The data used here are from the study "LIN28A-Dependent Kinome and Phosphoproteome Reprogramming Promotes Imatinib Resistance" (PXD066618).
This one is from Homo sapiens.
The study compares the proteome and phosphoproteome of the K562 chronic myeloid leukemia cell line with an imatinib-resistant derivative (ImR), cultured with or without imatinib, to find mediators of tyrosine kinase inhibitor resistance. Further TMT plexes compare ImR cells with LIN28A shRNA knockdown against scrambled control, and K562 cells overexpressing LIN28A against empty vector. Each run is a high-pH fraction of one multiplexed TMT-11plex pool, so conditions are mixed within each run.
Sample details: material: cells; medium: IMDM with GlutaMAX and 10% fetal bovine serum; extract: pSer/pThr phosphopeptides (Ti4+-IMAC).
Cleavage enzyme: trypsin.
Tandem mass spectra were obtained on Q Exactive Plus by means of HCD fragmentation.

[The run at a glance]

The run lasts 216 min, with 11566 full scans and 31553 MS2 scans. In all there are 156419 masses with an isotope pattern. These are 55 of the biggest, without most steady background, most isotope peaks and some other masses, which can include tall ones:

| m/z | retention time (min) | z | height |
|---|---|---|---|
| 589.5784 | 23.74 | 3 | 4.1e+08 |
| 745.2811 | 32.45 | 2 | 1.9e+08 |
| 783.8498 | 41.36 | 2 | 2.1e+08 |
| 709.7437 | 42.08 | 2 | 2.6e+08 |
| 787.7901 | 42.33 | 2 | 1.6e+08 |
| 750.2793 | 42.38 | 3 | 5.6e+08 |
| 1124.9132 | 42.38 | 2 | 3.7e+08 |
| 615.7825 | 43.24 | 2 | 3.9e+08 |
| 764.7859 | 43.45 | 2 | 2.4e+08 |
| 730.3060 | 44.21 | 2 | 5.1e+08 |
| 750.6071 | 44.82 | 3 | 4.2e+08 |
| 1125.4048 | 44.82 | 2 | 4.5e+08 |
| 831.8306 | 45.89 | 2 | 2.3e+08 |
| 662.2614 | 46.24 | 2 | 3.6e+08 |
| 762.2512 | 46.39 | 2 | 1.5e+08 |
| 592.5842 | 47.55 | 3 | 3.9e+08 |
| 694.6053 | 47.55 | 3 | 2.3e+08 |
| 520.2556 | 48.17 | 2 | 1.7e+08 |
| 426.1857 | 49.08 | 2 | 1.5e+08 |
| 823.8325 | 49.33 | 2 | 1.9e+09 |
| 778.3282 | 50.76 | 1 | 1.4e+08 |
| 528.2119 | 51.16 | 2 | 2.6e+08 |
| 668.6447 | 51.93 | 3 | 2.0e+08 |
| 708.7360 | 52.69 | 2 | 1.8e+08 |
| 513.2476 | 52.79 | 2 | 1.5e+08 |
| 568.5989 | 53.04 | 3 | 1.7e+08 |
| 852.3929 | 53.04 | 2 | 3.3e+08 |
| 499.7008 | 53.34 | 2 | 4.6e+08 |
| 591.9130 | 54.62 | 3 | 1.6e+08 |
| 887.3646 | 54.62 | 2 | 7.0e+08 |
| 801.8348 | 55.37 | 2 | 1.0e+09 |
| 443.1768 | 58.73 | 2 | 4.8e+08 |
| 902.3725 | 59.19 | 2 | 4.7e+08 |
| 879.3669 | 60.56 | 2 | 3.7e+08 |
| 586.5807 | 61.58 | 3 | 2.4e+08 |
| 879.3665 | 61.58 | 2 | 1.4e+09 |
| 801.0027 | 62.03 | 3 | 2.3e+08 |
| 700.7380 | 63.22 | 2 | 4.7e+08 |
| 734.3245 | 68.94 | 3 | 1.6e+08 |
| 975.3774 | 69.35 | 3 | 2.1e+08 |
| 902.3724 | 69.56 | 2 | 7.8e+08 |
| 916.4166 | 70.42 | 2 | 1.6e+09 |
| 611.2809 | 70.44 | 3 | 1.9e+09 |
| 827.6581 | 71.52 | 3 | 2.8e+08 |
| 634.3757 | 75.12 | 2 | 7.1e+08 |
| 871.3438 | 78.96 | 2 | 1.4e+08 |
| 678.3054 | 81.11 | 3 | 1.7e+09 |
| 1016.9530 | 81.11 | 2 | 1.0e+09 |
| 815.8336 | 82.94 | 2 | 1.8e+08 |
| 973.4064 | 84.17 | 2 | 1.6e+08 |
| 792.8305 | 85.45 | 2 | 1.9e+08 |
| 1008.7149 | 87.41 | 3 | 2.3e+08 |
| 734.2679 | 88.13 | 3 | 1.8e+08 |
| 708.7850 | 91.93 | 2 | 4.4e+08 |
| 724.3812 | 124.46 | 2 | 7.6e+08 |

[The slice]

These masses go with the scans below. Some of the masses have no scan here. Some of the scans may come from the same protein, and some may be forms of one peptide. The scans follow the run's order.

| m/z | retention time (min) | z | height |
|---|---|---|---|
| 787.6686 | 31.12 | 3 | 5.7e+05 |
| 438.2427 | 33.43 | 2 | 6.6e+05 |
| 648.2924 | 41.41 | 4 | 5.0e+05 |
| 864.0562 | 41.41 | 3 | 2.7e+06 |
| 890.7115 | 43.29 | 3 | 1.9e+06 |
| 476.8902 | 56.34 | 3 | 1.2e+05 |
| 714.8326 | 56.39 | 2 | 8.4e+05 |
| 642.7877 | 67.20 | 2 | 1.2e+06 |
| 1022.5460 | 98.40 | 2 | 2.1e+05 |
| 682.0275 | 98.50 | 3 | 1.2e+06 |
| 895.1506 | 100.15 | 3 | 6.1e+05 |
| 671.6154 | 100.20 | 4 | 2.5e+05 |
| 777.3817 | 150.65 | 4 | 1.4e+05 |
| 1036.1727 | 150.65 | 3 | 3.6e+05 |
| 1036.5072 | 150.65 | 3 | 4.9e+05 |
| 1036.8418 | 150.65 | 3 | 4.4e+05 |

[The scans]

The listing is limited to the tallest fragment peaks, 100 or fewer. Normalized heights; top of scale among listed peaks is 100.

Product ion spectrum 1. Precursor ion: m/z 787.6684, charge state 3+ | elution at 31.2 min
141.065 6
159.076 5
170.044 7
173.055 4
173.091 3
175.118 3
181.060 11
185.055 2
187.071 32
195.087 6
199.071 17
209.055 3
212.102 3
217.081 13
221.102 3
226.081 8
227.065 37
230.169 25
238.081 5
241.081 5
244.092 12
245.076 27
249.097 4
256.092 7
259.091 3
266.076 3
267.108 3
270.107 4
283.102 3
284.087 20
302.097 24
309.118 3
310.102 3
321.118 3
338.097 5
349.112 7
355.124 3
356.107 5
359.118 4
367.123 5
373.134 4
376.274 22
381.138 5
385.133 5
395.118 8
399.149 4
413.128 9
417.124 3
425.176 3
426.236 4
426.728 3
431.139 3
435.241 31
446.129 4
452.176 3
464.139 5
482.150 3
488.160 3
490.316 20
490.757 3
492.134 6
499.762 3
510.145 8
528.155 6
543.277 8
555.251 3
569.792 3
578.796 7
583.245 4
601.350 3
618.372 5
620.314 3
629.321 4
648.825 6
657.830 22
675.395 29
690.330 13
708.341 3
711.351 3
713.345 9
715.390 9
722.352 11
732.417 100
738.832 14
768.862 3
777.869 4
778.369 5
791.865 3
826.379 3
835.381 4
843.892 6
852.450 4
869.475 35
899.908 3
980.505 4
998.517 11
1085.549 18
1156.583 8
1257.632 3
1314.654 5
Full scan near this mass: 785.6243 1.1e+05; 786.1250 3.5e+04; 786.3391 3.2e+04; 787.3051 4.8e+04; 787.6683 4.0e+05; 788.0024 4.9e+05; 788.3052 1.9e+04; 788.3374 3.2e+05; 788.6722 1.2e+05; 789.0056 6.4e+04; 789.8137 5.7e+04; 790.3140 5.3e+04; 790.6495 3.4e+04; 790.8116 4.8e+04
Match: EDGEDENEEGTASEHGGQNK(tmt) - 0.99
Interpreted peaks: y5 (732.417), b2-H2O (227.065), y6 (869.475), int(GE) (187.071), y6++ (435.241), y4 (675.395), b2 (245.076), cleaved tag (230.169), b3 (302.097), y1 (376.274), y11++ (657.830), b3-H2O (284.087), y2 (490.316), y8 (1085.549), a2 (217.081), int(EN) (244.092), y12++ (722.352), y7 (998.517), b4-H2O (413.128), y12-H2O++ (713.345), y5-NH3 (715.390), y8++ (543.277), int(EN-H2O) (226.081), y9 (1156.583), y9++ (578.796), int(HG) (195.087), b5-H2O (528.155), y14++ (843.892), int(GT-H2O) (141.065), y11-H2O++ (648.825), y3 (618.372), y11 (1314.654), int(GT) (159.076), y13-H2O++ iso1 (778.369), int(EE-H2O) (241.081), y14-NH3++ (835.381), int(EH-H2O) (249.097), int(DG) (173.055), y6-NH3 (852.450), int(DEN) (359.118), y10++ (629.321), int(ENE) (373.134), y7-H2O (980.505), y13-H2O++ (777.869), y10-H2O++ (620.314), int(DGED) (417.124), y7++ (499.762), int(EH) (267.108), y6-NH3++ (426.728), int(ENE-H2O) (355.124), y15-NH3++ (899.908), y3-NH3 (601.350), y9-H2O++ (569.792), y7-H2O++ (490.757), y10 (1257.632), int(EE) (259.091), int(TA) (173.091), b4 (431.139), int(ASEH) (425.176), int(EDEN) (488.160)

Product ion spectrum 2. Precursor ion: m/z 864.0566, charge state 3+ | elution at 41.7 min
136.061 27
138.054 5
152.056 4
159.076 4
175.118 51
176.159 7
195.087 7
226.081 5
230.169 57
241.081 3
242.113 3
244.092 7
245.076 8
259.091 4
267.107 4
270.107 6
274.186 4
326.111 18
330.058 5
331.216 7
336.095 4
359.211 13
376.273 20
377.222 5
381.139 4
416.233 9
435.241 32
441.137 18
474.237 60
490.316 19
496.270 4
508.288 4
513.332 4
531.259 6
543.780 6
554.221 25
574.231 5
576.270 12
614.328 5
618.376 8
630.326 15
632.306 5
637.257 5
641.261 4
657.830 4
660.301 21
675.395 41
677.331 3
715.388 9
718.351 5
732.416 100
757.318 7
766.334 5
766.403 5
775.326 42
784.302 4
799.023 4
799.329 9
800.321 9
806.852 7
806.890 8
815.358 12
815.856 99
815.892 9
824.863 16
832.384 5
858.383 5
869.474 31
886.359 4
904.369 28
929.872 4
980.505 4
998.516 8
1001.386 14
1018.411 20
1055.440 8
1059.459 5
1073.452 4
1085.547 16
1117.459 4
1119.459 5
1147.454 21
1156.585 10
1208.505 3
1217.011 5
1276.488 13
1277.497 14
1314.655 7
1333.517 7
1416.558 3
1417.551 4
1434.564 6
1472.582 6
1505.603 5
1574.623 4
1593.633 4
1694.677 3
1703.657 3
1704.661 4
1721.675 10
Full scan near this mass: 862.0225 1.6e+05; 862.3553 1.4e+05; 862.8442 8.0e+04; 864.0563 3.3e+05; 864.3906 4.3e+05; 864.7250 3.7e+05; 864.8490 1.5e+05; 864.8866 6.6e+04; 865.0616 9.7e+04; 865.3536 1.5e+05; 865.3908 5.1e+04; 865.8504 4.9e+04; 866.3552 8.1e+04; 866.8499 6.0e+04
Against scan 1, the neutral mass is about 229.16 Da heavier. Shared peaks include scan 1's y5, y6, y6++, y7, y8, y9, y11 and y11++. Shifted by that mass: that scan's b2 to 474.237, b3 to 531.259, b4 to 660.301.
Match: (tmt)-EDGEDENEEGTASEHGGQNK(tmt) - 0.99
Interpreted peaks: y5 (732.416), b2 (474.237), cleaved tag (230.169), b5 (775.326), y4 (675.395), y6++ (435.241), y6 (869.474), b6 (904.369), b4 (660.301), b8 (1147.454), y1 (376.273), b7 (1018.411), y2 (490.316), y8 (1085.547), b7-NH3 (1001.386), b9 iso1 (1277.497), b9 (1276.488), b1 (359.211), y9 (1156.585), b14 (1721.675), y5-NH3 (715.388), int(ED) (245.076), y7 (998.516), y3 (618.376), int(HG) (195.087), a1 (331.216), b5-H2O (757.318), int(EN) (244.092), b10 (1333.517), y11 (1314.655), b11 (1434.564), b3 (531.259), int(EN-H2O) (226.081), precursor-NH3+++ (858.383), a8 (1119.459), a4 (632.306), b12 (1505.603), int(EH) (267.107), int(GT) (159.076), b6-H2O (886.359), y7-H2O (980.505), b14-NH3 (1704.661), int(EE) (259.091), b13-H2O (1574.623), b15++ (929.872), y11++ (657.830), b11-H2O iso1 (1417.551), b11-H2O (1416.558), b14-H2O (1703.657), int(EE-H2O) (241.081)

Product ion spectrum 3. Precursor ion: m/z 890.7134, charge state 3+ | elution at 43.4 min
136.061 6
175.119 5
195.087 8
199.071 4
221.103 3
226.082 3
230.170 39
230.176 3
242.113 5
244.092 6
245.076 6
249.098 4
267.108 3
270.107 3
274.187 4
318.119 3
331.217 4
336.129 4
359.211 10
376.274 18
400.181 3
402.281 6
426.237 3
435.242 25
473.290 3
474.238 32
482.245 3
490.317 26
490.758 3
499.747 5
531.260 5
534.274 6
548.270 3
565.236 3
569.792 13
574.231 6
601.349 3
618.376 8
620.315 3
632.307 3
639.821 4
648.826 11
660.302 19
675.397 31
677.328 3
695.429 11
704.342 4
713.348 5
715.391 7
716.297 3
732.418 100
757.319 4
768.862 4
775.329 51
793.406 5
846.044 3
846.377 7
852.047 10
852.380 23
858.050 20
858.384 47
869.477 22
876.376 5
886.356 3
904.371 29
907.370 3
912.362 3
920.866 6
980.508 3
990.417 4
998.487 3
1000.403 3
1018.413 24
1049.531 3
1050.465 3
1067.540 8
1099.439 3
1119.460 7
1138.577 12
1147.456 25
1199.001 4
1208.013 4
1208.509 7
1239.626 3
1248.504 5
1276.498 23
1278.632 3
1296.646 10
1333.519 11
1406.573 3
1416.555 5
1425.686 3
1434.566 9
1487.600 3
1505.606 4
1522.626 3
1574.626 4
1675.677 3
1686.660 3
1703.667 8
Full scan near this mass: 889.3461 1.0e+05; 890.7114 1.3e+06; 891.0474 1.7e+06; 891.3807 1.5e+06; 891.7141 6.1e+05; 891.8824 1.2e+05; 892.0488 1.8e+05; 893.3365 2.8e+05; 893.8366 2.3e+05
Compared with scan 2, the neutral mass is about 79.97 Da heavier. Recurring here: that scan's b12, y1, y2, y3, y4, y5, y6 and y6++.
Match: (tmt)-EDGEDENEEGTAS(ph)EHGGQNK(tmt) - 0.99
Interpreted peaks: y5 (732.418), b5 (775.329), precursor-H3PO4+++ iso1 (858.384), cleaved tag (230.170), b2 (474.238), y4 (675.397), b6 (904.371), y2 (490.317), b8 (1147.456), y6++ (435.242), b7 (1018.413), b9 (1276.498), y6 (869.477), precursor-H3PO4+++ (858.050), b4 (660.302), y1 (376.274), y9-H3PO4++ (569.792), y9-H3PO4 (1138.577), y11-H3PO4++ (648.826), b10 (1333.519), b1 (359.211), y11-H3PO4 (1296.646), b11 (1434.566), y8-H3PO4 (1067.540), b14-H3PO4 (1703.667), y3 (618.376), int(HG) (195.087), a8 (1119.460), y5-NH3 (715.391), y8-H3PO4++ (534.274), int(EN) (244.092), int(ED) (245.076), b15-H3PO4++ (920.866), b11-H2O (1416.555), a6 (876.376), y12-H3PO4++ (713.348), b3 (531.260), a9 (1248.504), b5-H2O (757.319), int(EH-H2O) (249.098), b13-H3PO4 (1574.626), a7 (990.417), b12 (1505.606), a1 (331.217), y3-NH3 (601.349), int(EN-H2O) (226.082), y2-NH3 (473.290), a4 (632.307), y7-H2O++ (490.758), int(EH) (267.108), y10-H3PO4++ (620.315), a11 (1406.573), y12-H3PO4 (1425.686), b7-H2O (1000.403), y7-H2O (980.508), y10-H3PO4 (1239.626), b6-H2O (886.356), b12-H2O (1487.600)

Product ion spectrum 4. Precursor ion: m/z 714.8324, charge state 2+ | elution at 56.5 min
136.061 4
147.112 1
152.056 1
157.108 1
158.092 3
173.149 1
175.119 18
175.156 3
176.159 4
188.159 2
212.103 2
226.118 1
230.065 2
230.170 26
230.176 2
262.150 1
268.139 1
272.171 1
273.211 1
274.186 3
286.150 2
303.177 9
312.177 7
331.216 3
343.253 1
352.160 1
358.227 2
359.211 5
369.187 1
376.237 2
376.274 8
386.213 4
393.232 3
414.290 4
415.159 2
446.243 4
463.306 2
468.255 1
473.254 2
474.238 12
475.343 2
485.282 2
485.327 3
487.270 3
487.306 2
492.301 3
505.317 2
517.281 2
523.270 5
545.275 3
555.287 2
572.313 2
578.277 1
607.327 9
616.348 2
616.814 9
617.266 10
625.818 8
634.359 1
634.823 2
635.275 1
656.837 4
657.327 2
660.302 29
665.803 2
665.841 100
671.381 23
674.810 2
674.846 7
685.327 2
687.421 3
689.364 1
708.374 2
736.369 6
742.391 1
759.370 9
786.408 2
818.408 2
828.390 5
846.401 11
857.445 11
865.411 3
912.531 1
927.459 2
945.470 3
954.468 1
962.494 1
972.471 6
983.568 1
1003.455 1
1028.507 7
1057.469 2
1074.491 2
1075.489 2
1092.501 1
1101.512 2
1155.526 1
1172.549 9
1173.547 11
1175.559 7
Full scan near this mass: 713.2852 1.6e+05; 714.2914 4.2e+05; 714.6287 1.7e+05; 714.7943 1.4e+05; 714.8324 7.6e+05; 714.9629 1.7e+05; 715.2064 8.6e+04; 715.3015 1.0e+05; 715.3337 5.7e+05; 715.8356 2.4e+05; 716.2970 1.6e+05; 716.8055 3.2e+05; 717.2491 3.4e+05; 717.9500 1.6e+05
Match: (tmt)-EDADVSVT(ph)QR - 0.99
Interpreted peaks: precursor-H3PO4++ (665.841), b4 (660.302), cleaved tag (230.170), y6-H3PO4 (671.381), y1 (175.119), b2 (474.238), y8-H3PO4 (857.445), b6 (846.401), b5 (759.370), y2 (303.177), b8-H3PO4 (1028.507), y9-H3PO4 (972.471), b1 (359.211), b6-H2O (828.390), y3-H3PO4 (386.213), a2 (446.243), y1-NH3 (158.092), b3 (545.275), b7 (945.470), a1 (331.216), y2-NH3 (286.150), a3 (517.281), b7-H2O (927.459), y5-H3PO4 (572.313), a6 (818.408), y4-H3PO4 (485.282), y7-H3PO4 (786.408), y1-H2O (157.108)

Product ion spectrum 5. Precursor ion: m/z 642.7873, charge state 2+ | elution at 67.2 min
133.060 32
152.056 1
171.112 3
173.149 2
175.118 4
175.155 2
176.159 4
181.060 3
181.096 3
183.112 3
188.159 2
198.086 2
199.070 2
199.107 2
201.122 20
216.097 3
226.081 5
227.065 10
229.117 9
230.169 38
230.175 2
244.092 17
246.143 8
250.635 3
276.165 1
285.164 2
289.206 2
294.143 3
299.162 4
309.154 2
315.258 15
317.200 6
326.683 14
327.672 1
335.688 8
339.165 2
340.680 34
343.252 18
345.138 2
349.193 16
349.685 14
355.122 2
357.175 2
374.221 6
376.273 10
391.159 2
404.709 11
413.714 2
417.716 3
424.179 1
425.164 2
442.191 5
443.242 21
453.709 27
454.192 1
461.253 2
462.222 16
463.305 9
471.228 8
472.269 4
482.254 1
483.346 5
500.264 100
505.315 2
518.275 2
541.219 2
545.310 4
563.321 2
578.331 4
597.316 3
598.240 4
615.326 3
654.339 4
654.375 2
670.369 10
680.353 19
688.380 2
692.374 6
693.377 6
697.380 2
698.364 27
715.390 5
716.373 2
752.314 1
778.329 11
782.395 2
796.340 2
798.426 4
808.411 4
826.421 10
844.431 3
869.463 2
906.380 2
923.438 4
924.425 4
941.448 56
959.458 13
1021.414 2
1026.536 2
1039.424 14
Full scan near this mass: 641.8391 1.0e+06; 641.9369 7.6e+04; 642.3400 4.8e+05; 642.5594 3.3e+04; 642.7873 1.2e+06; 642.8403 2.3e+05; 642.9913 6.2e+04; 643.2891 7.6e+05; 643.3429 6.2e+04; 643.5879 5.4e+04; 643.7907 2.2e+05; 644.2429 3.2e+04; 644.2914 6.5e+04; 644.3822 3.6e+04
Match: (tmt)-SGS(ph)GPTQDLN - 0.98
Interpreted peaks: b4-H3PO4 (500.264), b8-H3PO4 (941.448), cleaved tag (230.169), y1 (133.060), b6-H3PO4 (698.364), b3-H3PO4 (443.242), int(QD) (244.092), b8 (1039.424), b6-H2O (778.329), b7-H3PO4 (826.421), y2-NH3 (229.117), y2 (246.143), b1 (317.200), b2 (374.221), int(PTQD) (442.191), b4 (598.240), int(PT-CO) (171.112), b5-H3PO4 (597.316), int(PT-H2O) (181.096), int(QD-CO) (216.097), b7-H2O (906.380), b3 (541.219), int(PT) (199.107), b6 (796.340), a1 (289.206), int(TQD) (345.138), b8-H2O (1021.414), int(QDL) (357.175)

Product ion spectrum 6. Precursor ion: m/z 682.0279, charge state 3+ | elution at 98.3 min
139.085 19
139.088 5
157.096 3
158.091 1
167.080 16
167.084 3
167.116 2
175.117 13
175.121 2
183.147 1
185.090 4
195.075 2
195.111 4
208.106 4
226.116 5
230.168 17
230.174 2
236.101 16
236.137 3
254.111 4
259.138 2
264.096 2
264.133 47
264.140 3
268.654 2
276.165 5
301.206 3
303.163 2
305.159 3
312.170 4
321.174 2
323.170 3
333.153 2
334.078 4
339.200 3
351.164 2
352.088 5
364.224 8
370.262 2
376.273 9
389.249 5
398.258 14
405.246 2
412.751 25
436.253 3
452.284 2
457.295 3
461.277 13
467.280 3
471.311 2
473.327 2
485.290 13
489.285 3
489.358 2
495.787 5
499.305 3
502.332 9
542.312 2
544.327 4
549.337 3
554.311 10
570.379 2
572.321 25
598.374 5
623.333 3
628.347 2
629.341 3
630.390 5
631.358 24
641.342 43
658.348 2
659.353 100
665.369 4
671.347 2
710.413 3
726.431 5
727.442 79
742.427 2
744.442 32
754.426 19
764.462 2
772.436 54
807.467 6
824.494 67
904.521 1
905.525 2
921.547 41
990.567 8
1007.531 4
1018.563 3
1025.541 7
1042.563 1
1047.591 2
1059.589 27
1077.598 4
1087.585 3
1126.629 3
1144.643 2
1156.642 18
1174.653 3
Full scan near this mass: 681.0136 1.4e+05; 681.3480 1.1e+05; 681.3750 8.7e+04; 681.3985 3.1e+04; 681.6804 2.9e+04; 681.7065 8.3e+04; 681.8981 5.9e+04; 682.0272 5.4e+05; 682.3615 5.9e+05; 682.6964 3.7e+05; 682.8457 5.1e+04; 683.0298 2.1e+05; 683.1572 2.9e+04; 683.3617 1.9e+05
Match: (tmt)-PASSSLPSS(ph)PPPQLLTR - 0.95
Interpreted peaks: b5 (659.353), y6 (727.442), y7 (824.494), b6 (772.436), b5-H2O (641.342), y8 (921.547), a6 (744.442), y7++ (412.751), b4 (572.321), a5 (631.358), b6-H2O (754.426), cleaved tag (230.168), int(PS-H2O) (167.080), b2 (398.258), y8++ (461.277), b3 (485.290), y1 (175.117), b4-H2O (554.311), y4 (502.332), y9-H3PO4 (990.567), y6++ (364.224), b9-H3PO4 (1025.541), y7-NH3 (807.467), int(PQ) (226.116), y5 (630.390), int(PSS(ph)) (352.088), y3 (389.249), y2 (276.165), y9-H3PO4++ (495.787), y10-H3PO4 (1077.598), int(PSS(ph)-H2O) (334.078), a4 (544.327), int(PS) (185.090), int(PP) (195.111), int(PPQ) (323.170), y11-H3PO4 (1174.653), y6-NH3 (710.413), int(PQL) (339.200), int(PS-CO) (157.096), int(PPQL) (436.253), a3 (457.295), b3-H2O (467.280), int(PPQLL) (549.337), int(PQLL) (452.284), a2 (370.262), int(PP-CO) (167.116), y2-NH3 (259.138), y8-NH3 (904.521), y1-NH3 (158.091)

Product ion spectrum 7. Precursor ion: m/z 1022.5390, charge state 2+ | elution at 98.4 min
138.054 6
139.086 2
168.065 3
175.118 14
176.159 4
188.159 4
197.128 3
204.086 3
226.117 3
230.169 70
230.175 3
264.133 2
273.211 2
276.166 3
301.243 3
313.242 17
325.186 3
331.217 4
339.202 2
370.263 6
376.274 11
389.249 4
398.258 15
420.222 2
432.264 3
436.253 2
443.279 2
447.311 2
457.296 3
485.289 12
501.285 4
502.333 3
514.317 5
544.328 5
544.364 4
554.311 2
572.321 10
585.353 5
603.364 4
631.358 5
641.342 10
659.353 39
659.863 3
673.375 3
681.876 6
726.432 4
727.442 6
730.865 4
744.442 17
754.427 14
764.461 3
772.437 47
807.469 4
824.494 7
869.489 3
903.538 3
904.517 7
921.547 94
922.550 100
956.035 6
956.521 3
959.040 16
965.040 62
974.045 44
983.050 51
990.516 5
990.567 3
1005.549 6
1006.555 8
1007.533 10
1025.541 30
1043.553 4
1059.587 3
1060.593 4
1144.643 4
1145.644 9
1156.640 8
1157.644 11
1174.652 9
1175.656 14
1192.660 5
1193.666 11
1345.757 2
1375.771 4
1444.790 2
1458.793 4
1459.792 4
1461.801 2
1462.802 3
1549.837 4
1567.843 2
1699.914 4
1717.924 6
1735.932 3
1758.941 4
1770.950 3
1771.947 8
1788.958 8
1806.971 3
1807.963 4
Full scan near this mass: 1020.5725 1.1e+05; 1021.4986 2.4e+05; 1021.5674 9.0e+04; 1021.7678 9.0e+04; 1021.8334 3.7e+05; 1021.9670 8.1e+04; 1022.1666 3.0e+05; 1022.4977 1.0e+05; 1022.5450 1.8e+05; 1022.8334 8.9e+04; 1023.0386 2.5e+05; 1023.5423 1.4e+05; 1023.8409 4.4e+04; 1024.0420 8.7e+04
The same neutral mass as scan 6, in a different charge state and at about the same time. Shared peaks include scan 6's b6, y1, y2, y3, y4, y6, y7 and y8.
Match: (tmt)-PASSSLPSS(ph)PPPQLLTR - 0.98
Interpreted peaks: y8 iso1 (922.550), y8 (921.547), cleaved tag (230.169), b6 (772.437), b5 (659.353), b9-H3PO4 (1025.541), a6 (744.442), b2 (398.258), y1 (175.118), b6-H2O (754.427), y11-H3PO4 iso1 (1175.656), b3 (485.289), b4 (572.321), b5-H2O (641.342), y11-H3PO4 (1174.652), y7 (824.494), y8-NH3 (904.517), y6 (727.442), a2 (370.263), a4 (544.328), a5 (631.358), y7-NH3 (807.469), y3 (389.249), y14-H3PO4 iso1 (1462.802), y2 (276.166), b8 (956.521), a3 (457.296), y8-H2O (903.538), y4 (502.333), y9-H3PO4 (990.567), b7 (869.489), b4-H2O (554.311), y14-H3PO4 (1461.801), int(PQL) (339.202), int(PPQL) (436.253), int(PPPQ) (420.222)

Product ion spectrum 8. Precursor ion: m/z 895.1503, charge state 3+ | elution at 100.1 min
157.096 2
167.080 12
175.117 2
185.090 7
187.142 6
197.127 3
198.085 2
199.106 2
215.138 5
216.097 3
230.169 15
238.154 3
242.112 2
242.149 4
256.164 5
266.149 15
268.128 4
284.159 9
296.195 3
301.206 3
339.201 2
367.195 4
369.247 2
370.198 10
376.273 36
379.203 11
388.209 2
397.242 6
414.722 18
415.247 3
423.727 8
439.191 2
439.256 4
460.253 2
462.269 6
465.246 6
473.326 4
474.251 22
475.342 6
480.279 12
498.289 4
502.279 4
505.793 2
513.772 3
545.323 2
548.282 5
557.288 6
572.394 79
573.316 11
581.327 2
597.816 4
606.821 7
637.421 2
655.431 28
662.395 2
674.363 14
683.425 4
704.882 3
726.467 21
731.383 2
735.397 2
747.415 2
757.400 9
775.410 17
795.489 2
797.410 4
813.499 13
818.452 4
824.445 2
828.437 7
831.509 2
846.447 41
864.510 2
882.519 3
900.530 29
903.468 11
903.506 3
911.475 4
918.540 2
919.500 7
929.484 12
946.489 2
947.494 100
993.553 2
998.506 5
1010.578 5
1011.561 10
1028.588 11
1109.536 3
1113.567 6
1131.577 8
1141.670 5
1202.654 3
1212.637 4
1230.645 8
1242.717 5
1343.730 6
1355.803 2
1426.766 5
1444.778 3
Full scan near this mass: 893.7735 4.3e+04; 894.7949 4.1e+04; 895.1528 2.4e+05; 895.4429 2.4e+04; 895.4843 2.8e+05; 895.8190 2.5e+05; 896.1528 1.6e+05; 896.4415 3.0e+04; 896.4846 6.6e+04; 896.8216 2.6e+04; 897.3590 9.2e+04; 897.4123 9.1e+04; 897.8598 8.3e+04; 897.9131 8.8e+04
Match: (tmt)-ANSATTATPSVLTIQSSAT(ph)PVK(tmt) - 0.99
Interpreted peaks: b8 (947.494), y3 (572.394), b7 (846.447), y1 (376.273), y7-H3PO4 (900.530), y4-H3PO4 (655.431), y5-H3PO4 (726.467), b6 (775.410), cleaved tag (230.169), int(PSV-H2O) (266.149), b5 (674.363), y6-H3PO4 (813.499), int(PS-H2O) (167.080), b8-H2O (929.484), b4 (573.316), y8-H3PO4 (1028.588), int(PSV) (284.159), b6-H2O (757.400), b10 (1131.577), b11 (1230.645), y15++ (919.500), int(PS) (185.090), b7-H2O (828.437), b10-H2O (1113.567), int(LT-CO) (187.142), b12 (1343.730), int(PSVL) (397.242), y2 (475.342), y7 (998.506), int(LT) (215.138), b13-H2O (1426.766), y9-H3PO4 (1141.670), y10-H3PO4 (1242.717), b11-H2O (1212.637), int(IQ) (242.149), b3 (502.279), y6 (911.475), a7 (818.452), int(PSVLT) (498.289), y8-NH3 (1109.536), int(QS) (216.097), b2 (415.247), b1 (301.206), a11 (1202.654), b13 (1444.778), int(PV) (197.127), y4-H2O (735.397), int(QS-H2O) (198.085), y5 (824.445), int(PS-CO) (157.096), y11-H3PO4 (1355.803), a6 (747.415), y16-NH3++ (946.489), a4 (545.323), int(TP) (199.106)

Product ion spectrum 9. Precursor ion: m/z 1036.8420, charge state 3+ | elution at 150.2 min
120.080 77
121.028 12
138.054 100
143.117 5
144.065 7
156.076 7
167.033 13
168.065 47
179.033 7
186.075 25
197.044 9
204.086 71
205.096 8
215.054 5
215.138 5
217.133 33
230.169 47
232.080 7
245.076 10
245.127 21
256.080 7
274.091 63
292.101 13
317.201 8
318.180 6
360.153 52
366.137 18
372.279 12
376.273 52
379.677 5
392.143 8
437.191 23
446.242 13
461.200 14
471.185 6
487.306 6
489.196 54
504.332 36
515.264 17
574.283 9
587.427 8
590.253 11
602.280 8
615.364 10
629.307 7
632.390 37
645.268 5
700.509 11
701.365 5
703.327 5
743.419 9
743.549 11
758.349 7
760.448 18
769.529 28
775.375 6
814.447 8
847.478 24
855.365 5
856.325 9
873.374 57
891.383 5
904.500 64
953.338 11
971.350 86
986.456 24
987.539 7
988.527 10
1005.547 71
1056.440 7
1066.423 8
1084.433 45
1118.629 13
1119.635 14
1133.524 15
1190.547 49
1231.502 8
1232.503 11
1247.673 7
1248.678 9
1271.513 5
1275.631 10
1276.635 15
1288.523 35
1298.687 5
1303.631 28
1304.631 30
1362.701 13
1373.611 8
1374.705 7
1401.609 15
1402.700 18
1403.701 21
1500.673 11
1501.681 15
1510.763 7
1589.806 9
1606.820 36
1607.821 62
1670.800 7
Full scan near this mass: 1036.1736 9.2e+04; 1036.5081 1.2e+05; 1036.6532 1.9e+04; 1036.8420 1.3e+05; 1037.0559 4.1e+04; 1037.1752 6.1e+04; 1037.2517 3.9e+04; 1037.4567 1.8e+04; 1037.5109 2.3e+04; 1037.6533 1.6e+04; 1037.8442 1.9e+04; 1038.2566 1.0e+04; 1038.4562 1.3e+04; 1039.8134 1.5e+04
Match: (tmt)-SES(ph)NEDLFGLVPFDEITGSQQQK(tmt) with an M+2 precursor - 0.99
Interpreted peaks: b6 (971.350), imm. F (120.080), y7 (1005.547), y6 (904.500), y12 iso1 (1607.821), b6-H3PO4 (873.374), int(PFDE) (489.196), y1 (376.273), int(PFD) (360.153), b9-H3PO4 (1190.547), cleaved tag (230.169), b7 (1084.433), y3 (632.390), y2 (504.332), y12 (1606.820), b9 (1288.523), int(PF-CO) (217.133), b10-H3PO4 iso1 (1304.631), b10-H3PO4 (1303.631), y5 (847.478), b7-H3PO4 (986.456), int(PF) (245.127), b11-H3PO4 iso1 (1403.701), y4 (760.448), b11-H3PO4 (1402.700), b3-H3PO4 (515.264), b8-H3PO4 (1133.524), b10 (1401.609), b11 iso1 (1501.681), y8 iso1 (1119.635), y8 (1118.629), b2 (446.242), y10 (1362.701), b6-H2O (953.338), b11 (1500.673), b8 iso1 (1232.503), y7-NH3 (988.527), int(ED) (245.076), y3-NH3 (615.364), y4-NH3 (743.419), y9 iso1 (1248.678), b5 (856.325), y12-NH3 (1589.806), int(PFDEI) (602.280), a10 (1373.611), b8 (1231.502), b1 (317.201), int(FDE) (392.143), int(FG) (205.096), b7-H2O (1066.423), a7 (1056.440), b4-H3PO4 (629.307), b5-H3PO4 (758.349), y9 (1247.673), y7-H2O (987.539), int(LFG) (318.180), y2-NH3 (487.306), int(PFDEIT) (703.327), int(IT) (215.138)

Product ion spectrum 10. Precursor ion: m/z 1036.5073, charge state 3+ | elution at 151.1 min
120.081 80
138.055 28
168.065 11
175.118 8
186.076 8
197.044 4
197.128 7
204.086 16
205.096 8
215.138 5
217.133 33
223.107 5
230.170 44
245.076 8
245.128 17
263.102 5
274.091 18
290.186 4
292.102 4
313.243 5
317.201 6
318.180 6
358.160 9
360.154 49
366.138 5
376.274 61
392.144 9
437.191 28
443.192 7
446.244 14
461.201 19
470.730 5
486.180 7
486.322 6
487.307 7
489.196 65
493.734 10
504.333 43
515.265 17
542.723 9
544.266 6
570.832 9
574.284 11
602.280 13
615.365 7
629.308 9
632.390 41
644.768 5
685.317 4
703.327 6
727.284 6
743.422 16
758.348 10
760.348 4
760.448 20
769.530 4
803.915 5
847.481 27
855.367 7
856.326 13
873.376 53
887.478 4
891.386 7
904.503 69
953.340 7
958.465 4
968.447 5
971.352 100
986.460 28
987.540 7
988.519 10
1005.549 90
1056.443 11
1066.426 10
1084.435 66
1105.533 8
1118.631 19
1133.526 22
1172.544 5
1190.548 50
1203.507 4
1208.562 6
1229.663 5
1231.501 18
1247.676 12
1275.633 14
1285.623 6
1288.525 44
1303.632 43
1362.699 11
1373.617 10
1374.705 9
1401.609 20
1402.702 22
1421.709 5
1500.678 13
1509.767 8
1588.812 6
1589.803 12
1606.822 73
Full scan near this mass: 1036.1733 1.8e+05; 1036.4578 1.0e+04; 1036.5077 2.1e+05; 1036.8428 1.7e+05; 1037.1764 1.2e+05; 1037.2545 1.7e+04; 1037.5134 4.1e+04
Match: (tmt)-SES(ph)NEDLFGLVPFDEITGSQQQK(tmt) with an M+1 precursor - 0.99
Interpreted peaks: b6 (971.352), y7 (1005.549), imm. F (120.081), y12 (1606.822), y6 (904.503), b7 (1084.435), int(PFDE) (489.196), y1 (376.274), b6-H3PO4 (873.376), b9-H3PO4 (1190.548), int(PFD) (360.154), b9 (1288.525), cleaved tag (230.170), b10-H3PO4 (1303.632), y2 (504.333), y3 (632.390), int(PF-CO) (217.133), b7-H3PO4 (986.460), y5 (847.481), b11-H3PO4 (1402.702), b8-H3PO4 (1133.526), b10 (1401.609), y4 (760.448), y8 (1118.631), b8 (1231.501), int(PF) (245.128), b3-H3PO4 (515.265), y4-NH3 (743.422), b2 (446.244), b11 (1500.678), int(PFDEI) (602.280), b5 (856.326), y12-NH3 (1589.803), y9 (1247.676), y10 (1362.699), a7 (1056.443), y7-NH3 (988.519), b7-H2O (1066.426), b5-H3PO4 (758.348), a10 (1373.617), int(EDL) (358.160), int(FDE) (392.144), b4-H3PO4 (629.308), int(FG) (205.096), int(ED) (245.076), y11 (1509.767), b6-H2O (953.340), int(VP) (197.128), y3-NH3 (615.365), y2-NH3 (487.307), y7-H2O (987.540), int(PFDEIT) (703.327), b1 (317.201), int(LFG) (318.180), y12-H2O (1588.812), y2-H2O (486.322), b4 (727.284), y9-H2O (1229.663), int(FD) (263.102), y12++ (803.915), int(IT) (215.138), a8 (1203.507), y6-NH3 (887.478)

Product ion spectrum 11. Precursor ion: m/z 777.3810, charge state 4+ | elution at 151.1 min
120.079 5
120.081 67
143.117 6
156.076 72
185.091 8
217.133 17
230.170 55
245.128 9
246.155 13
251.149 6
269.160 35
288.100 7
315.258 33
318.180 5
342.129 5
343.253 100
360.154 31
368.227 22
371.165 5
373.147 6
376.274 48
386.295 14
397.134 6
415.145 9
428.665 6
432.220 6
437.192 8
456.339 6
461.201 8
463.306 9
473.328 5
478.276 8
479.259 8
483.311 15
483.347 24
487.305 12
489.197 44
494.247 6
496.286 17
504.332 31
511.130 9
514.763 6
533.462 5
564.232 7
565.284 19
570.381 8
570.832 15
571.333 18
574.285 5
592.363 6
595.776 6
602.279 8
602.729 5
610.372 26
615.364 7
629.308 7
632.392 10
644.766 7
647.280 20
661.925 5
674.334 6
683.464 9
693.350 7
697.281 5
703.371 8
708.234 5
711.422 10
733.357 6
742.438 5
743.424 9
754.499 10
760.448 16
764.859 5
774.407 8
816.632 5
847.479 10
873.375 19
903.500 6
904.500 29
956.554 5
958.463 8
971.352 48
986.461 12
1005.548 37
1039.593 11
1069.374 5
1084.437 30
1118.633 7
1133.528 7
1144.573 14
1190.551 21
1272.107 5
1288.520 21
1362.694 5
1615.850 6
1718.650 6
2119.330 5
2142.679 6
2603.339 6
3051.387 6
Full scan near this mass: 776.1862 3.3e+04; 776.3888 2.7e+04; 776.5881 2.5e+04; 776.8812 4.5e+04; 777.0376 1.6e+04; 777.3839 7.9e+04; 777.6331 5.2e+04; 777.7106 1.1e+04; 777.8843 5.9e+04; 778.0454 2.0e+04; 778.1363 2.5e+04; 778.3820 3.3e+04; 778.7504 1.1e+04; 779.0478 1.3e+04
Match: (tmt)-SES(ph)NEDLFGLVPFDEITGSQQQK(tmt) - 0.85 or (tmt)-S(ph)ESNEDLFGLVPFDEITGSQQQK(tmt) - 0.10
Interpreted peaks for the leading candidate: imm. F (120.081), cleaved tag (230.170), y1 (376.274), b6 (971.352), int(PFDE) (489.197), y7 (1005.548), int(PFD) (360.154), y2 (504.332), b7 (1084.437), y6 (904.500), b9-H3PO4 (1190.551), b9 (1288.520), b6-H3PO4 (873.375), y4 (760.448), b7-H3PO4 (986.461), y2-NH3 (487.305), y3 (632.392), y5 (847.479), y4-NH3 (743.424), int(PFDEI) (602.279), b8-H3PO4 (1133.528), y8 (1118.633), b4-H3PO4 (629.308), y3-NH3 (615.364), y10 (1362.694), y4-H2O (742.438), int(LFG) (318.180)

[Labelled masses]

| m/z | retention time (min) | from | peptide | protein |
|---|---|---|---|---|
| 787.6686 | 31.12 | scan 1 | EDGEDENEEGTASEHGGQNK(tmt) | FANCI |
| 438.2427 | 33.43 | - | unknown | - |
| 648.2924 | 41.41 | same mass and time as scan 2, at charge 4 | (tmt)-EDGEDENEEGTASEHGGQNK(tmt) | FANCI |
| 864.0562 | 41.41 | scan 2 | (tmt)-EDGEDENEEGTASEHGGQNK(tmt) | FANCI |
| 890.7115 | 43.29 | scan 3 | (tmt)-EDGEDENEEGTAS(ph)EHGGQNK(tmt) | FANCI |
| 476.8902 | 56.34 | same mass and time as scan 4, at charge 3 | (tmt)-EDADVSVT(ph)QR | FANCI |
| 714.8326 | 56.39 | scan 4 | (tmt)-EDADVSVT(ph)QR | FANCI |
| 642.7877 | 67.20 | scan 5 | (tmt)-SGS(ph)GPTQDLN | BMP2K (or a close relative) |
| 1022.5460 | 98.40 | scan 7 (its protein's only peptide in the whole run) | (tmt)-PASSSLPSS(ph)PPPQLLTR | NUP88 (rests on one peptide) |
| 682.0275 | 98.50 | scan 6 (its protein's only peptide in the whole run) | (tmt)-PASSSLPSS(ph)PPPQLLTR | NUP88 (rests on one peptide) |
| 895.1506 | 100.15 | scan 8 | (tmt)-ANSATTATPSVLTIQSSAT(ph)PVK(tmt) | BMP2K |
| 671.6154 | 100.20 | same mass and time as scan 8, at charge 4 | (tmt)-ANSATTATPSVLTIQSSAT(ph)PVK(tmt) | BMP2K |
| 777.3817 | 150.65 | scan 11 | (tmt)-SES(ph)NEDLFGLVPFDEITGSQQQK(tmt) (site uncertain) | BMP2K |
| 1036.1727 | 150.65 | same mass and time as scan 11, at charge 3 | (tmt)-SES(ph)NEDLFGLVPFDEITGSQQQK(tmt) (site uncertain) | BMP2K |
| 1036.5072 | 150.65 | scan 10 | (tmt)-SES(ph)NEDLFGLVPFDEITGSQQQK(tmt) with an M+1 precursor | BMP2K |
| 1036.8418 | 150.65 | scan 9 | (tmt)-SES(ph)NEDLFGLVPFDEITGSQQQK(tmt) with an M+2 precursor | BMP2K |

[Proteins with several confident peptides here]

- Scans 1, 2, 3 and 4: 2 peptides of Fanconi anemia group I protein (FANCI, Q9NVI1). These scans cover residues 945-954 and 1300-1319 of its 1328 residues.
- Scans 5, 8, 9, 10 and 11: 3 peptides of BMP-2-inducible protein kinase (BMP2K, Q9NSY1). These scans cover residues 376-397, 824-833 and 947-969 of its 1161 residues. 1 of the peptides could also come from a close relative.